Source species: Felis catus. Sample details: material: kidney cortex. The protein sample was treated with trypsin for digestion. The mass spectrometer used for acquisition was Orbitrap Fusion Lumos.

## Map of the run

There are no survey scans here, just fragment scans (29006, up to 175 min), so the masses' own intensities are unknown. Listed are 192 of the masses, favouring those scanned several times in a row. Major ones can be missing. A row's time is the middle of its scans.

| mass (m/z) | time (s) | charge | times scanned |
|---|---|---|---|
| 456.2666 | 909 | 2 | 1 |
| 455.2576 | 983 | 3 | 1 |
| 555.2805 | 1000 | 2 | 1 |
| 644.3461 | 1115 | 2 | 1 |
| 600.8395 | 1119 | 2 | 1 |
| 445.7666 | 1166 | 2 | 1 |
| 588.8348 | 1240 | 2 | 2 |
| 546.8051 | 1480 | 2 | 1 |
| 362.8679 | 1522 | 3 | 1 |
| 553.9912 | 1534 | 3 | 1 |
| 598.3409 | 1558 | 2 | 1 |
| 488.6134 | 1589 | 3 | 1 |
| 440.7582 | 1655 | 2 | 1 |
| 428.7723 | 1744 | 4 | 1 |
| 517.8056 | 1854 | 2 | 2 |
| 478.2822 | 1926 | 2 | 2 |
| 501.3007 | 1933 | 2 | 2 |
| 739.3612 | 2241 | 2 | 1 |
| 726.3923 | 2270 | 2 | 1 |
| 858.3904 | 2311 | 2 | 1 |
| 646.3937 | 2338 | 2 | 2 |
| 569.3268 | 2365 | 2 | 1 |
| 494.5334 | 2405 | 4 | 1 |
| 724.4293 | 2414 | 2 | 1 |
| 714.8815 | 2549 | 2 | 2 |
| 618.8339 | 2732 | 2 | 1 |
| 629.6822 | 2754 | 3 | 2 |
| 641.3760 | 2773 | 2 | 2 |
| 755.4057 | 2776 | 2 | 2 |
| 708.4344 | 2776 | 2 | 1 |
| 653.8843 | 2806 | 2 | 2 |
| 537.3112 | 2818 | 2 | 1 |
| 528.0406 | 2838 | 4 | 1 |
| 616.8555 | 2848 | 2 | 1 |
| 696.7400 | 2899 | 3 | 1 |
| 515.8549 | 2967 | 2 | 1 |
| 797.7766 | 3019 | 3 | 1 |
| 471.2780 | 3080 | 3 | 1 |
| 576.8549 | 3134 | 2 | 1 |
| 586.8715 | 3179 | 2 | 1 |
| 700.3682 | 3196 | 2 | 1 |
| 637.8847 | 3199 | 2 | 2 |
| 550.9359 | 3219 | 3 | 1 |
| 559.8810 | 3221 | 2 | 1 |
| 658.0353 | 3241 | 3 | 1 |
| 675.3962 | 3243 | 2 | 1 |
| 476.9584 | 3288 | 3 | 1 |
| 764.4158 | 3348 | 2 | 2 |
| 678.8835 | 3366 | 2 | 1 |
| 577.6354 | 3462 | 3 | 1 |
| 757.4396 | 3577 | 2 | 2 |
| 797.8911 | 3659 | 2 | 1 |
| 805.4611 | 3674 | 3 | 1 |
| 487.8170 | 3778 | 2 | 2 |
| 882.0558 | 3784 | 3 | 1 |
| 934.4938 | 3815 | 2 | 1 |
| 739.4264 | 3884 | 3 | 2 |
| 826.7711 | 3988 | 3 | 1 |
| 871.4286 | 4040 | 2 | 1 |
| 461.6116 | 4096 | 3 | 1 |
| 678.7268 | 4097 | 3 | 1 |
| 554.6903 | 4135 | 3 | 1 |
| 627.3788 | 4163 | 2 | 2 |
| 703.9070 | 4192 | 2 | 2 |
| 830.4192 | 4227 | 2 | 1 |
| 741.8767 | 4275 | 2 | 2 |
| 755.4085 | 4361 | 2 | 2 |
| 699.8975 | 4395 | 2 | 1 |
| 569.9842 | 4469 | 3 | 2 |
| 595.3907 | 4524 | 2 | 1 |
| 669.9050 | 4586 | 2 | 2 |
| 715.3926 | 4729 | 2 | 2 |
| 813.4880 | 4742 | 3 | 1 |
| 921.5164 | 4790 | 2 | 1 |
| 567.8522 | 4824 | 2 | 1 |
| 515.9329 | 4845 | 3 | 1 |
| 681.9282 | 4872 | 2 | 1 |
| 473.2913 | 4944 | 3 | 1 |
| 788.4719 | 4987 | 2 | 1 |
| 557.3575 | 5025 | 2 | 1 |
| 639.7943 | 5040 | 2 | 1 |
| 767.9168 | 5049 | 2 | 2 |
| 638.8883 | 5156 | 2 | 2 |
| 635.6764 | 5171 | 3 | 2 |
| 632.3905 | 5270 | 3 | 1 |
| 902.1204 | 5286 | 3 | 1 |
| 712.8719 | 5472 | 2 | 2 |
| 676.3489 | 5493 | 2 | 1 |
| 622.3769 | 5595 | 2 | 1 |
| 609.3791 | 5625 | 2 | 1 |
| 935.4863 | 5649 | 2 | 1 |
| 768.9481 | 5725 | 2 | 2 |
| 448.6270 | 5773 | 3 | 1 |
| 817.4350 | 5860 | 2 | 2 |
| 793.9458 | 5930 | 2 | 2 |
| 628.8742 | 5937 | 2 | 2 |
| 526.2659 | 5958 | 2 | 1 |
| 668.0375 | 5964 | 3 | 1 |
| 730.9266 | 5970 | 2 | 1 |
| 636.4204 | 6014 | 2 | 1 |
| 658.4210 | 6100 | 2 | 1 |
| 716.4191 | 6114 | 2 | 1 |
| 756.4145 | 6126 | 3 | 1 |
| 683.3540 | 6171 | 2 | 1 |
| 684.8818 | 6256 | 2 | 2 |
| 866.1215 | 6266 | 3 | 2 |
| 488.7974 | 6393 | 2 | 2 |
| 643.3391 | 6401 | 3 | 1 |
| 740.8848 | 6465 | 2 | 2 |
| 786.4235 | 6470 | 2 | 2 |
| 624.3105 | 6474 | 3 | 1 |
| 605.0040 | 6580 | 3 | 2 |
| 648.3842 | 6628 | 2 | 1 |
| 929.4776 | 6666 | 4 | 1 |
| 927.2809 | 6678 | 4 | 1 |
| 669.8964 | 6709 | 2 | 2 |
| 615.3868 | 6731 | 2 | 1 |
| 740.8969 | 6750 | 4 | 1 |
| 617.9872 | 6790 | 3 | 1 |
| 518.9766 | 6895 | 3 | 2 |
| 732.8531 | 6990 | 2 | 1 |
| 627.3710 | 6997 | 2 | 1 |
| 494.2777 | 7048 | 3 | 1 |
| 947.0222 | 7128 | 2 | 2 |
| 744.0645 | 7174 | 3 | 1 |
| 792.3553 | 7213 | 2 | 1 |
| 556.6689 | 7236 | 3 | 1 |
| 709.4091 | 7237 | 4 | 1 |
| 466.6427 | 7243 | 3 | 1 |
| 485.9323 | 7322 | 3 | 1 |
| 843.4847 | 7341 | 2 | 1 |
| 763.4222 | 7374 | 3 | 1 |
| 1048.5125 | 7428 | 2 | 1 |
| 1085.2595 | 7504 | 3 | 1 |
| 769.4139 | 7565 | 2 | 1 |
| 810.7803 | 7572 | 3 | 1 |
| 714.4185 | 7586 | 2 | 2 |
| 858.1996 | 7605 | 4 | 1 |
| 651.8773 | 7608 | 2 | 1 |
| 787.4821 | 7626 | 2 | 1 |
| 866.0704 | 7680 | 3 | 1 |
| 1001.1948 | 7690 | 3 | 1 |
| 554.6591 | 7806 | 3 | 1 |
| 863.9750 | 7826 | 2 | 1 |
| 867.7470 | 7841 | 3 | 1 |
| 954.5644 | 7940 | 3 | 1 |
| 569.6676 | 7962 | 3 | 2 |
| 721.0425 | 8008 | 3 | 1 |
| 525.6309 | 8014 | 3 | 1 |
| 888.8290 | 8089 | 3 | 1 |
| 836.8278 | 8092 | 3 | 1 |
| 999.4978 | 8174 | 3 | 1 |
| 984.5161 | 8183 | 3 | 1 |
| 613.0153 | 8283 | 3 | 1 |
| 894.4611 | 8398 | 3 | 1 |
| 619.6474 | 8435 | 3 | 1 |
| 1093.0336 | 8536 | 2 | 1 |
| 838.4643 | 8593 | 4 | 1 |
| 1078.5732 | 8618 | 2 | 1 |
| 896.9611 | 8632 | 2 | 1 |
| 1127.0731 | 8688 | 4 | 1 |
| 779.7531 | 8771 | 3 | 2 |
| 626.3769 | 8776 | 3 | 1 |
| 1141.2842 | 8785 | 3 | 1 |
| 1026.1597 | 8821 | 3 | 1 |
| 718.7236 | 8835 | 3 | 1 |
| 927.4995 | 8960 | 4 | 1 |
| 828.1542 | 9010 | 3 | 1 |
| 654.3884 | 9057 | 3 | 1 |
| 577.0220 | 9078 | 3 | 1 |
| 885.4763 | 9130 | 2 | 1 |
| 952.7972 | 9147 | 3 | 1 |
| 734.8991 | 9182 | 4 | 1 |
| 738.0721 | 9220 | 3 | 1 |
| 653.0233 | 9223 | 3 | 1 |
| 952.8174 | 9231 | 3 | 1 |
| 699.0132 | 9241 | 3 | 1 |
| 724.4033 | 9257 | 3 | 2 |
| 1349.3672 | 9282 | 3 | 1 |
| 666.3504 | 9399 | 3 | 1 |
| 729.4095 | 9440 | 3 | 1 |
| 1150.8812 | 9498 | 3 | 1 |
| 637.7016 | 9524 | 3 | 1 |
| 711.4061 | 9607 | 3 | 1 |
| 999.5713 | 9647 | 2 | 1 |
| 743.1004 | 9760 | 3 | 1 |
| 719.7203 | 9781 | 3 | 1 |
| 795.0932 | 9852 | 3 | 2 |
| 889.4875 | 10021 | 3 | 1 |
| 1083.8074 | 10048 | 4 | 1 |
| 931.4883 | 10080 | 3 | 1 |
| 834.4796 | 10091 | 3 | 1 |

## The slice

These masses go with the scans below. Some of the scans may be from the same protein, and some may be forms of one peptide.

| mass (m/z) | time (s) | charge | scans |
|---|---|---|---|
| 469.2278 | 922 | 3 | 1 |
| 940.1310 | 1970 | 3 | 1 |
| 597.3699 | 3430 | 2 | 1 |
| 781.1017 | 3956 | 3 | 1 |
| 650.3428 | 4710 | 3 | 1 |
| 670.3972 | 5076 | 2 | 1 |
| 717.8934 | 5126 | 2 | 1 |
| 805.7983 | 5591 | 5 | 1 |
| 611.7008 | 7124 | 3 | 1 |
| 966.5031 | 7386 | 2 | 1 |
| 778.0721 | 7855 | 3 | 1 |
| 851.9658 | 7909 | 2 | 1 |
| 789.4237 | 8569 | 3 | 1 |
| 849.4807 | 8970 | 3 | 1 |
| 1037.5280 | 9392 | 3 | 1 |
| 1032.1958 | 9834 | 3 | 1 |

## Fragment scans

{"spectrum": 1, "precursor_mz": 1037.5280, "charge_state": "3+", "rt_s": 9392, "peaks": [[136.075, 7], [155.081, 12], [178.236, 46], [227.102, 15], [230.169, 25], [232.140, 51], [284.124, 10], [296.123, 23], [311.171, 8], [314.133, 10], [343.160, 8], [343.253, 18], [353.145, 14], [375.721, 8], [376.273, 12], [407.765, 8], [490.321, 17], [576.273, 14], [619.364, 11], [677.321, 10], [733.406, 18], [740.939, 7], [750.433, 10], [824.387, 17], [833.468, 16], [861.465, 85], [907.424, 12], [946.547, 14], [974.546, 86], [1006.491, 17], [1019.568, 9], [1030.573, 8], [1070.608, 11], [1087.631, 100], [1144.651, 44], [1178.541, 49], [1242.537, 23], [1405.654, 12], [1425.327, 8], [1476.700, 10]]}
Possible peptides:
1) (tmt)-LFENQLIGPESIANIGDVM(ox)FTGTADGR, 0.99
Peak annotations:
GP internal	155.081
PE internal	227.102
cleaved tag	230.169
y2	232.140
GPE internal	284.124
PES-H2O internal	296.123
PES internal	314.133
b1	343.253
b2	490.321
y6	576.273
b3	619.364
y7	677.321
b4	733.406
y8	824.387
a5	833.468
b5	861.465
y9-CH4SO	907.424
a6	946.547
b6	974.546
y10-CH4SO	1006.491
b7-NH3	1070.608
b7	1087.631
b8	1144.651
y12-CH4SO	1178.541
y12	1242.537
y15-CH4SO	1476.700

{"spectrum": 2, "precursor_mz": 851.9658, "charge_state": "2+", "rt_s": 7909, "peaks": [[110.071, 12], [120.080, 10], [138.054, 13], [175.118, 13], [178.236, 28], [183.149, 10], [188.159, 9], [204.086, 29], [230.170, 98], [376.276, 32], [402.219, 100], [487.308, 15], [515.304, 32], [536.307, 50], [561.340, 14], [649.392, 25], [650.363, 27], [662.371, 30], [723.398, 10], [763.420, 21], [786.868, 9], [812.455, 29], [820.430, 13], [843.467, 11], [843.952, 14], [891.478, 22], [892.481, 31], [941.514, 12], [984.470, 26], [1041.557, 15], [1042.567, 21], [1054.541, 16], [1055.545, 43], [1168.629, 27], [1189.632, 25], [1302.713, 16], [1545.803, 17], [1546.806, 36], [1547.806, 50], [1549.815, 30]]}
Possible peptides:
1) (tmt)-GDIFTQYIC(cam)K(tmt), 0.99
Peak annotations:
imm. F	120.080
cleaved tag	230.170
y1	376.276
b2	402.219
a3	487.308
b3	515.304
y2	536.307
y3	649.392
b4	662.371
b5	763.420
y4	812.455
b6	891.478
y6	1041.557
b7	1054.541

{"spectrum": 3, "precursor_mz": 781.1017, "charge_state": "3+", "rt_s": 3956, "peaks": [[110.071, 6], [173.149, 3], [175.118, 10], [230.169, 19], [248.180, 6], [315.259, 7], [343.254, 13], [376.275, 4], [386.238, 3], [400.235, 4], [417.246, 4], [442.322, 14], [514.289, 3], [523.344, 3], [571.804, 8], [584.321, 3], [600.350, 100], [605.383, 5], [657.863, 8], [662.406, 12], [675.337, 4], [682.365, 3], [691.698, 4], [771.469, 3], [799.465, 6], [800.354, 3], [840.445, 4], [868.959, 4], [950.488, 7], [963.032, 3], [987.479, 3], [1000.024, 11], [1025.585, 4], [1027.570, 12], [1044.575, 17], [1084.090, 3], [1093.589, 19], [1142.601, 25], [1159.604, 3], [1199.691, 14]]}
Possible peptides:
1) (tmt)-IVYGHLDDPAK(tmt)QEIER, 0.99
Peak annotations:
imm. H	110.071
y1	175.118
cleaved tag	230.169
a1	315.259
b1	343.254
b5++	400.235
y3	417.246
b2	442.322
b7++	514.289
b8++	571.804
y8++	600.350
b3	605.383
y9++	657.863
b4	662.406
a5	771.469
b5	799.465
y12++	840.445
y13++	868.959
y14++	950.488
b13++	963.032
y15++	1000.024
b7	1027.570
b15++	1084.090
b8	1142.601
y8	1199.691

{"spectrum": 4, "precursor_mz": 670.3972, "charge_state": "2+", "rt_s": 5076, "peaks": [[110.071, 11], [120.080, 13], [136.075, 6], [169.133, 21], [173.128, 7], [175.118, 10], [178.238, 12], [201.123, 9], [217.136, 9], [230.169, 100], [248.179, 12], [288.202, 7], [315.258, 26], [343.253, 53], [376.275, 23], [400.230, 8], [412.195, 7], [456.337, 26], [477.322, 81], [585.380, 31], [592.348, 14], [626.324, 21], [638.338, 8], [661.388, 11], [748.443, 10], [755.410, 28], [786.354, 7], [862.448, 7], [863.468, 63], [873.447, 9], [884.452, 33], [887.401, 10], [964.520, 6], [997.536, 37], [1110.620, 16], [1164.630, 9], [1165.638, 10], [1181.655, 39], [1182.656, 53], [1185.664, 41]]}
Possible peptides:
1) (tmt)-LLEYDTK(tmt), 0.99
Peak annotations:
imm. Y	136.075
cleaved tag	230.169
a1	315.258
b1	343.253
y1	376.275
b2	456.337
y2	477.322
b3	585.380
y3	592.348
prec-H2O++	661.388
b4	748.443
y4	755.410
b5	863.468
y5	884.452
b6	964.520
y6	997.536

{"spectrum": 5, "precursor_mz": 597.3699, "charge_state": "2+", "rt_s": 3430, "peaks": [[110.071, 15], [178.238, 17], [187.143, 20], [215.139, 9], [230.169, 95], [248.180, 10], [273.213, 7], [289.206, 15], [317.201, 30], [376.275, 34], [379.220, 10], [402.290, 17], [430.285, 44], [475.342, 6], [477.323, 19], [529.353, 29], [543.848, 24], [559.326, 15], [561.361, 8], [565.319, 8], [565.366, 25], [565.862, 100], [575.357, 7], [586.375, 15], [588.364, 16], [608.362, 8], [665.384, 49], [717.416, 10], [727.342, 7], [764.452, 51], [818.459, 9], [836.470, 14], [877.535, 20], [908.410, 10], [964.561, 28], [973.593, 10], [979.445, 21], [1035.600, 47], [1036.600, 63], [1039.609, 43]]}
Possible peptides:
1) (tmt)-SIVGMTK(tmt), 0.99
Peak annotations:
cleaved tag	230.169
a1	289.206
b1	317.201
y1	376.275
a2	402.290
b2	430.285
y2	477.323
b3	529.353
b4	586.375
prec-H2O++	588.364
y3	608.362
y4	665.384
b5	717.416
y5	764.452
b6	818.459
y6	877.535

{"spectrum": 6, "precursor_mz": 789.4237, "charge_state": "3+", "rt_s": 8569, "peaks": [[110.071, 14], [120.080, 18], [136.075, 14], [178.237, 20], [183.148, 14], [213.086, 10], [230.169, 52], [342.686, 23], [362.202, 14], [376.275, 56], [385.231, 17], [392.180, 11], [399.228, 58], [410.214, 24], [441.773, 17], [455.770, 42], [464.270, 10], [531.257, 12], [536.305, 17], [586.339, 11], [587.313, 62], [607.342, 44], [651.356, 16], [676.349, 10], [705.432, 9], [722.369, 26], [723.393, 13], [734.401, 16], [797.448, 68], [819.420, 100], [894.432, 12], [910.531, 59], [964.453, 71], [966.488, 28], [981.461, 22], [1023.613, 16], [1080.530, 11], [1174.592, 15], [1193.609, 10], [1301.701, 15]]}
Possible peptides:
1) (tmt)-HGYPLIIYDVFPDAC(cam)K(tmt), 0.99
Peak annotations:
imm. H	110.071
imm. F	120.080
imm. Y	136.075
PD internal	213.086
cleaved tag	230.169
b4++	342.686
y1	376.275
IYD internal	392.180
b5++	399.228
y5++	410.214
b6++	455.770
y2	536.305
b3	587.313
y3	607.342
b9++	651.356
y4	722.369
b5	797.448
y5	819.420
b6	910.531
y6	966.488
b7	1023.613
b9	1301.701

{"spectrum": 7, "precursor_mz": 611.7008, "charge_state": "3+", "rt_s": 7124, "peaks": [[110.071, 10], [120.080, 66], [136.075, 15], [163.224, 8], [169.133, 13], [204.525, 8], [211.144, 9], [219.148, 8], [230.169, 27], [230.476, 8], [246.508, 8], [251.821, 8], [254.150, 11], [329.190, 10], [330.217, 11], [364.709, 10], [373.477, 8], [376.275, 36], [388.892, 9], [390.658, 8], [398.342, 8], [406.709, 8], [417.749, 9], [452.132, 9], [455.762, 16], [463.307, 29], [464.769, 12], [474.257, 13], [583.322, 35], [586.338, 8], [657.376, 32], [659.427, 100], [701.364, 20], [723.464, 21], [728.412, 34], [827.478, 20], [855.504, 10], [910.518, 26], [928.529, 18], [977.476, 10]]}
Possible peptides:
1) (tmt)-EQVAAVTFVPVSK(tmt), 0.99
Peak annotations:
imm. F	120.080
cleaved tag	230.169
y4++	330.217
y1	376.275
y2	463.307
b3	586.338
b4	657.376
y4	659.427
b5	728.412
b6	827.478
b7-H2O	910.518
b7	928.529

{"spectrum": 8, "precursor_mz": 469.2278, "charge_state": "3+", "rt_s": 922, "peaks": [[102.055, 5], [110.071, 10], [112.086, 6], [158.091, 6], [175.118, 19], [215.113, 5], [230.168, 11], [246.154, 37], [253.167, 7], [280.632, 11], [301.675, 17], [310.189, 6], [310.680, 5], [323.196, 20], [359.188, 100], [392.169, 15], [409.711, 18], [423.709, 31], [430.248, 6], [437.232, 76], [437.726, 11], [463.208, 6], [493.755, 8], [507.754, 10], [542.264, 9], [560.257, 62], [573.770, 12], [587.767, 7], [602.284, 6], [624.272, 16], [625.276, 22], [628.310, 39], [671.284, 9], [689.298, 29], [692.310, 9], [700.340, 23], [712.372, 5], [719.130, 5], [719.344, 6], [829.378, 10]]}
Possible peptides:
1) (tmt)-TRDDEPAC(cam)GR, 0.99
Peak annotations:
imm. E	102.055
imm. R-NH3	112.086
y1-NH3	158.091
y1	175.118
y2-NH3	215.113
cleaved tag	230.168
y5++	280.632
b3++	301.675
b4++	359.188
y3	392.169
b5++	423.709
y4	463.208
b7++	507.754
y5	560.257
b8++	587.767
y6-H2O	671.284
y6	689.298
b4-NH3	700.340
b5-NH3	829.378

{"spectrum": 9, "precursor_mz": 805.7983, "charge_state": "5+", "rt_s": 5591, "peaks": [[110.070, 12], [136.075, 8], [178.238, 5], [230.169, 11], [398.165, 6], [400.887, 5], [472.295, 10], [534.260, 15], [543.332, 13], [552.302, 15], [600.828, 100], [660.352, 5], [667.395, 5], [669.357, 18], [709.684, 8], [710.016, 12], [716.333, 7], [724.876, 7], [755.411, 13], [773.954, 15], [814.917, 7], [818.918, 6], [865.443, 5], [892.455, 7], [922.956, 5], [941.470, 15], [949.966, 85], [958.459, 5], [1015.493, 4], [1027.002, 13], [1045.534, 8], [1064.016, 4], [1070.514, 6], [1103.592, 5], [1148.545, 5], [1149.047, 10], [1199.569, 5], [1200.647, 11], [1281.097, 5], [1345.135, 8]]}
Possible peptides:
1) (tmt)-LEAPDADELPRAEFDPGQDTYQHPPK(tmt)DSSGQR, 0.99
Peak annotations:
imm. H	110.070
imm. Y	136.075
cleaved tag	230.169
DPGQ internal	398.165
y9+++	400.887
b2	472.295
y5	534.260
b3	543.332
y8++	552.302
y9++	600.828
y10-H2O++	660.352
PPK(tmt)D internal	667.395
y10++	669.357
y17+++	709.684
y17+++ isotope	710.016
PRAEFD internal	716.333
y11-NH3++	724.876
b5	755.411
y12++	814.917
b13++	818.918
y13++	865.443
b14++	892.455
y14++	922.956
b7	941.470
b15++	949.966
y16++	1015.493
b17++	1027.002
y17++	1064.016
b8	1070.514
y8	1103.592
b19++	1148.545
b19++ isotope	1149.047
y9	1200.647

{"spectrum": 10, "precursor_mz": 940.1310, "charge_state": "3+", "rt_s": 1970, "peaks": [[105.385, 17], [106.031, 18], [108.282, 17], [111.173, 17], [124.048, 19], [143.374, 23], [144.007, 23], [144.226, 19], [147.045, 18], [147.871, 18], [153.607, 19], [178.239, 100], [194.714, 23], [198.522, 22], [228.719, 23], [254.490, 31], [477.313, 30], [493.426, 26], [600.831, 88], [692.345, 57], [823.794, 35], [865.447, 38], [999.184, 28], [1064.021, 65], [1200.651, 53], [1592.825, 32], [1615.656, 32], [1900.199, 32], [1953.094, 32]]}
Relative to scan 9, the neutral mass is about 1206.58 Da lighter. Shared peaks include that scan's y9, y9++, y13++ and y17++.
Possible peptides:
1) (tmt)-AEFDPGQDTYQHPPK(tmt)DSSGQR, 0.60
Peak annotations:
y9++	600.831
b4	692.345
y13++	865.447
y17++	1064.021
y9	1200.651

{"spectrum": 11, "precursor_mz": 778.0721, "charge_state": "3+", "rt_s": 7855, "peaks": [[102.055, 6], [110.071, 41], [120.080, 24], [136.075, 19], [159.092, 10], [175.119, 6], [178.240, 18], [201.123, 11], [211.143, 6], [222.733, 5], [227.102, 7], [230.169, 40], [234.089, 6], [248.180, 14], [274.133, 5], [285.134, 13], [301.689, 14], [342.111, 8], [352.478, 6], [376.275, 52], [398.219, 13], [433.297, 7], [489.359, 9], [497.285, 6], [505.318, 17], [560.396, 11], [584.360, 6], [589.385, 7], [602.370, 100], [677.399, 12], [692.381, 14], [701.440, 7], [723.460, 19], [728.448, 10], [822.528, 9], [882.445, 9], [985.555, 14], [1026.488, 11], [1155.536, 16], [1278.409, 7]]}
Possible peptides:
1) FHLVDGNVSGEFTDLVPEK(tmt), 0.99
Peak annotations:
imm. E	102.055
imm. H	110.071
imm. F	120.080
PE internal	227.102
cleaved tag	230.169
b2	285.134
y3++	301.689
y1	376.275
b3	398.219
b4	497.285
y2	505.318
y3-H2O	584.360
y3	602.370
y4	701.440
b8	882.445
b10	1026.488
b11	1155.536

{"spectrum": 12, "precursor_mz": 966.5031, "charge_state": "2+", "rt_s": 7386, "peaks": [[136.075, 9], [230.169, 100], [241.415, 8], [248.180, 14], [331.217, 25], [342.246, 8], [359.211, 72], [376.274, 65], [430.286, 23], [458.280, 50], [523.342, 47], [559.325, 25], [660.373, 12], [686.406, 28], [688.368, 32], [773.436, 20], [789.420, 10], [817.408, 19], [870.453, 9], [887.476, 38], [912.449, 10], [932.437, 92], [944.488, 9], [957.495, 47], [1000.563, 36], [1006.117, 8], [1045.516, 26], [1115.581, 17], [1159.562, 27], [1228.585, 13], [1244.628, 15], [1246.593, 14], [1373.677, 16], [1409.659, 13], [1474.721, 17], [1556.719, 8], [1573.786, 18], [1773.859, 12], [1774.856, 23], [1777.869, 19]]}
Possible peptides:
1) (tmt)-EVTEEDLNSYFK(tmt), 0.99
Peak annotations:
imm. Y	136.075
cleaved tag	230.169
a1	331.217
b1	359.211
y1	376.274
a2	430.286
b2	458.280
y2	523.342
b3	559.325
a4	660.373
y3	686.406
b4	688.368
y4	773.436
a5	789.420
b5	817.408
y5-NH3	870.453
y5	887.476
b6	932.437
prec-H2O++	957.495
y6	1000.563
b7	1045.516
y7	1115.581
b8	1159.562
b9-H2O	1228.585
y8	1244.628
b9	1246.593
y9	1373.677
b10	1409.659
y10	1474.721
b11	1556.719
y11	1573.786

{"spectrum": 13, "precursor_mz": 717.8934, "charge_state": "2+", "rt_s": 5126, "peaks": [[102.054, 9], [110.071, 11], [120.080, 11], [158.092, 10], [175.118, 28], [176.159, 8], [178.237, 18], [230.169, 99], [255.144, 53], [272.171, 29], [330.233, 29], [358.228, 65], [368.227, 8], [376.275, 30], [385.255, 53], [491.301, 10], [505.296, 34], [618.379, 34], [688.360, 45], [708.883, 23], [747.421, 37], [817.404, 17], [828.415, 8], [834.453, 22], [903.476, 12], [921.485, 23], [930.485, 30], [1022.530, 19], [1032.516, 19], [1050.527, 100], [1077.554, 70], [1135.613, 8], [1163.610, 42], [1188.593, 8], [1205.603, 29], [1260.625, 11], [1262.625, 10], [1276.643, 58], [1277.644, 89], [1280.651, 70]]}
Possible peptides:
1) (tmt)-QFLESSELPR, 0.99
Peak annotations:
imm. E	102.054
imm. F	120.080
y1-NH3	158.092
y1	175.118
cleaved tag	230.169
y2-NH3	255.144
y2	272.171
a1	330.233
b1	358.228
y3-NH3	368.227
y3	385.255
b2	505.296
b3	618.379
y6	688.360
prec-H2O++	708.883
b4	747.421
y7	817.404
b5	834.453
b6-H2O	903.476
b6	921.485
y8	930.485
a7	1022.530
b7-H2O	1032.516
b7	1050.527
y9	1077.554
a8	1135.613
b8	1163.610

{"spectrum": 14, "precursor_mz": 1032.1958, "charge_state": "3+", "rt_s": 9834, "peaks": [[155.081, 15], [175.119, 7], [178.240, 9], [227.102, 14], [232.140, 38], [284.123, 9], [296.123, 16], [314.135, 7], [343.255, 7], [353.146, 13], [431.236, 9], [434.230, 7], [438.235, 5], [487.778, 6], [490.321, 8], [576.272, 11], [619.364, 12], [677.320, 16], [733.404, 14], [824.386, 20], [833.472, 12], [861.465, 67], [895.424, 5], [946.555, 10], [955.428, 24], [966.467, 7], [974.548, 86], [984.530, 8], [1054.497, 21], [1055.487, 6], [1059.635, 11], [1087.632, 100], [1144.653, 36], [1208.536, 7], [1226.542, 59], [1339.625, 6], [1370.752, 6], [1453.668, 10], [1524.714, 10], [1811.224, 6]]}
Relative to scan 1, the neutral mass is about 16.00 Da lighter. Shared peaks include scan 1's b5, b6, b7, b8, y2, y6, y7 and y8. Moved by the same mass: scan 1's y12 to 1226.542.
Possible peptides:
1) (tmt)-LFENQLIGPESIANIGDVMFTGTADGR, 0.99
Peak annotations:
GP internal	155.081
y1	175.119
PE internal	227.102
y2	232.140
GPE internal	284.123
PES-H2O internal	296.123
PES internal	314.135
b1	343.255
b2	490.321
y6	576.272
b3	619.364
y7	677.320
b4	733.404
y8	824.386
a5	833.472
b5	861.465
a6	946.555
y9	955.428
b6	974.548
y10	1054.497
a7	1059.635
b7	1087.632
b8	1144.653
y12-H2O	1208.536
y12	1226.542
y13	1339.625
b10	1370.752
y14	1453.668
y15	1524.714

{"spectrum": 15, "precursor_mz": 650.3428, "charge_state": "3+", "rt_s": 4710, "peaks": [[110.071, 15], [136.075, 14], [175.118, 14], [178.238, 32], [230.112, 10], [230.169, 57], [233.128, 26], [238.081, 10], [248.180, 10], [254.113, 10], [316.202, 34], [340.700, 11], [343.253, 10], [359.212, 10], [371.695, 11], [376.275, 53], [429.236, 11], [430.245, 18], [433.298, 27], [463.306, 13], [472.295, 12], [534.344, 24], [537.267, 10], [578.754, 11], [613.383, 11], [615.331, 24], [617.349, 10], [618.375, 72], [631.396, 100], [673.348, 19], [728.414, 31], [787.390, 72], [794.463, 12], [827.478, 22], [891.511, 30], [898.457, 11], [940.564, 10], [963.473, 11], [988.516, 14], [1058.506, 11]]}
Possible peptides:
1) (tmt)-EAWGNPSSPYPTGK(tmt), 0.99
Peak annotations:
imm. Y	136.075
cleaved tag	230.169
y4++	316.202
b1	359.212
y1	376.275
b2	430.245
y2	433.298
y3	534.344
y4-H2O	613.383
y4	631.396
b4	673.348
b5	787.390
y5	794.463
y6	891.511
b8	1058.506

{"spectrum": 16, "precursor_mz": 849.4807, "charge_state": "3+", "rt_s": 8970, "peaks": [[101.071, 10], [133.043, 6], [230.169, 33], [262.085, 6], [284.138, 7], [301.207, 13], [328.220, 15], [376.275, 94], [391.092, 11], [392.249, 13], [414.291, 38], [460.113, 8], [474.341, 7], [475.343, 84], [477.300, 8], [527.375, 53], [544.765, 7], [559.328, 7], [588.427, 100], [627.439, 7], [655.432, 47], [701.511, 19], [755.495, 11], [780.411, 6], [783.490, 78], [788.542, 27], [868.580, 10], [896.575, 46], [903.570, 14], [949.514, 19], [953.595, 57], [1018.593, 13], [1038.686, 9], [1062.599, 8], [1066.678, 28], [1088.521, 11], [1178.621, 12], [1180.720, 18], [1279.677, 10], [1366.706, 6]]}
Possible peptides:
1) (tmt)-AILQQLGLNSTC(cam)DDSILVK(tmt), 0.99
Peak annotations:
imm. Q	101.071
imm. C(cam)	133.043
cleaved tag	230.169
TC(cam) internal	262.085
b1	301.207
y1	376.275
C(cam)DD internal	391.092
b2	414.291
y2	475.343
b3	527.375
y3	588.427
a4	627.439
b4	655.432
y4	701.511
a5	755.495
b5	783.490
y5	788.542
a6	868.580
b6	896.575
y6	903.570
b7	953.595
y7	1018.593
a8	1038.686
b8	1066.678
y8	1178.621
b9	1180.720
y9	1279.677
y10	1366.706

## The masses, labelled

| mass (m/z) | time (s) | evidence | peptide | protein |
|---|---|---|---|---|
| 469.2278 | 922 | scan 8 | (tmt)-TRDDEPAC(cam)GR | APMAP |
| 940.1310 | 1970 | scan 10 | (tmt)-AEFDPGQDTYQHPPK(tmt)DSSGQR (uncertain) | ACO2, if the peptide is right |
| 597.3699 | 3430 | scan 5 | (tmt)-SIVGMTK(tmt) | SNX2 |
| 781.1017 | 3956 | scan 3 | (tmt)-IVYGHLDDPAK(tmt)QEIER | ACO2 |
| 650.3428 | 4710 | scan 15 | (tmt)-EAWGNPSSPYPTGK(tmt) | SCLY |
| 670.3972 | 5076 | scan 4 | (tmt)-LLEYDTK(tmt) | APMAP |
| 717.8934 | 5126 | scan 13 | (tmt)-QFLESSELPR | SNX2 |
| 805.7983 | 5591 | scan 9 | (tmt)-LEAPDADELPRAEFDPGQDTYQHPPK(tmt)DSSGQR | ACO2 |
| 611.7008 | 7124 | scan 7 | (tmt)-EQVAAVTFVPVSK(tmt) | SCLY |
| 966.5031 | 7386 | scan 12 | (tmt)-EVTEEDLNSYFK(tmt) | HIBCH |
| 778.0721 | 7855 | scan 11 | FHLVDGNVSGEFTDLVPEK(tmt) | AHSA1 |
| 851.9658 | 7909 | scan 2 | (tmt)-GDIFTQYIC(cam)K(tmt) | MFGE8 |
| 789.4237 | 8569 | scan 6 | (tmt)-HGYPLIIYDVFPDAC(cam)K(tmt) | HIBADH |
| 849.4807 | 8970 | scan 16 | (tmt)-AILQQLGLNSTC(cam)DDSILVK(tmt) | HK1 |
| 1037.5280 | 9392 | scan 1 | (tmt)-LFENQLIGPESIANIGDVM(ox)FTGTADGR | APMAP |
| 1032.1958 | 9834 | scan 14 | (tmt)-LFENQLIGPESIANIGDVMFTGTADGR | APMAP |

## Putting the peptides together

- Scans 1, 4, 8 and 14: 3 peptides of Adipocyte plasma membrane-associated protein (APMAP, A0ABI7VY13). These scans cover residues 165-191, 213-222 and 310-316 of its 487 residues.
- Scans 3 and 9: 2 peptides of Aconitate hydratase, mitochondrial (ACO2, A0ABI8ADN6). These scans cover residues 76-91 and 531-562 of its 788 residues. Scan 10 may belong here too.
- Scans 5 and 13: 2 peptides of Sorting nexin-2 (SNX2, A0ABI7YB64). These scans cover residues 256-262 and 304-313 of its 563 residues.
- Scans 7 and 15: 2 peptides of Selenocysteine lyase (SCLY, A0ABI7X0A7). These scans cover residues 56-69 and 149-161 of its 442 residues.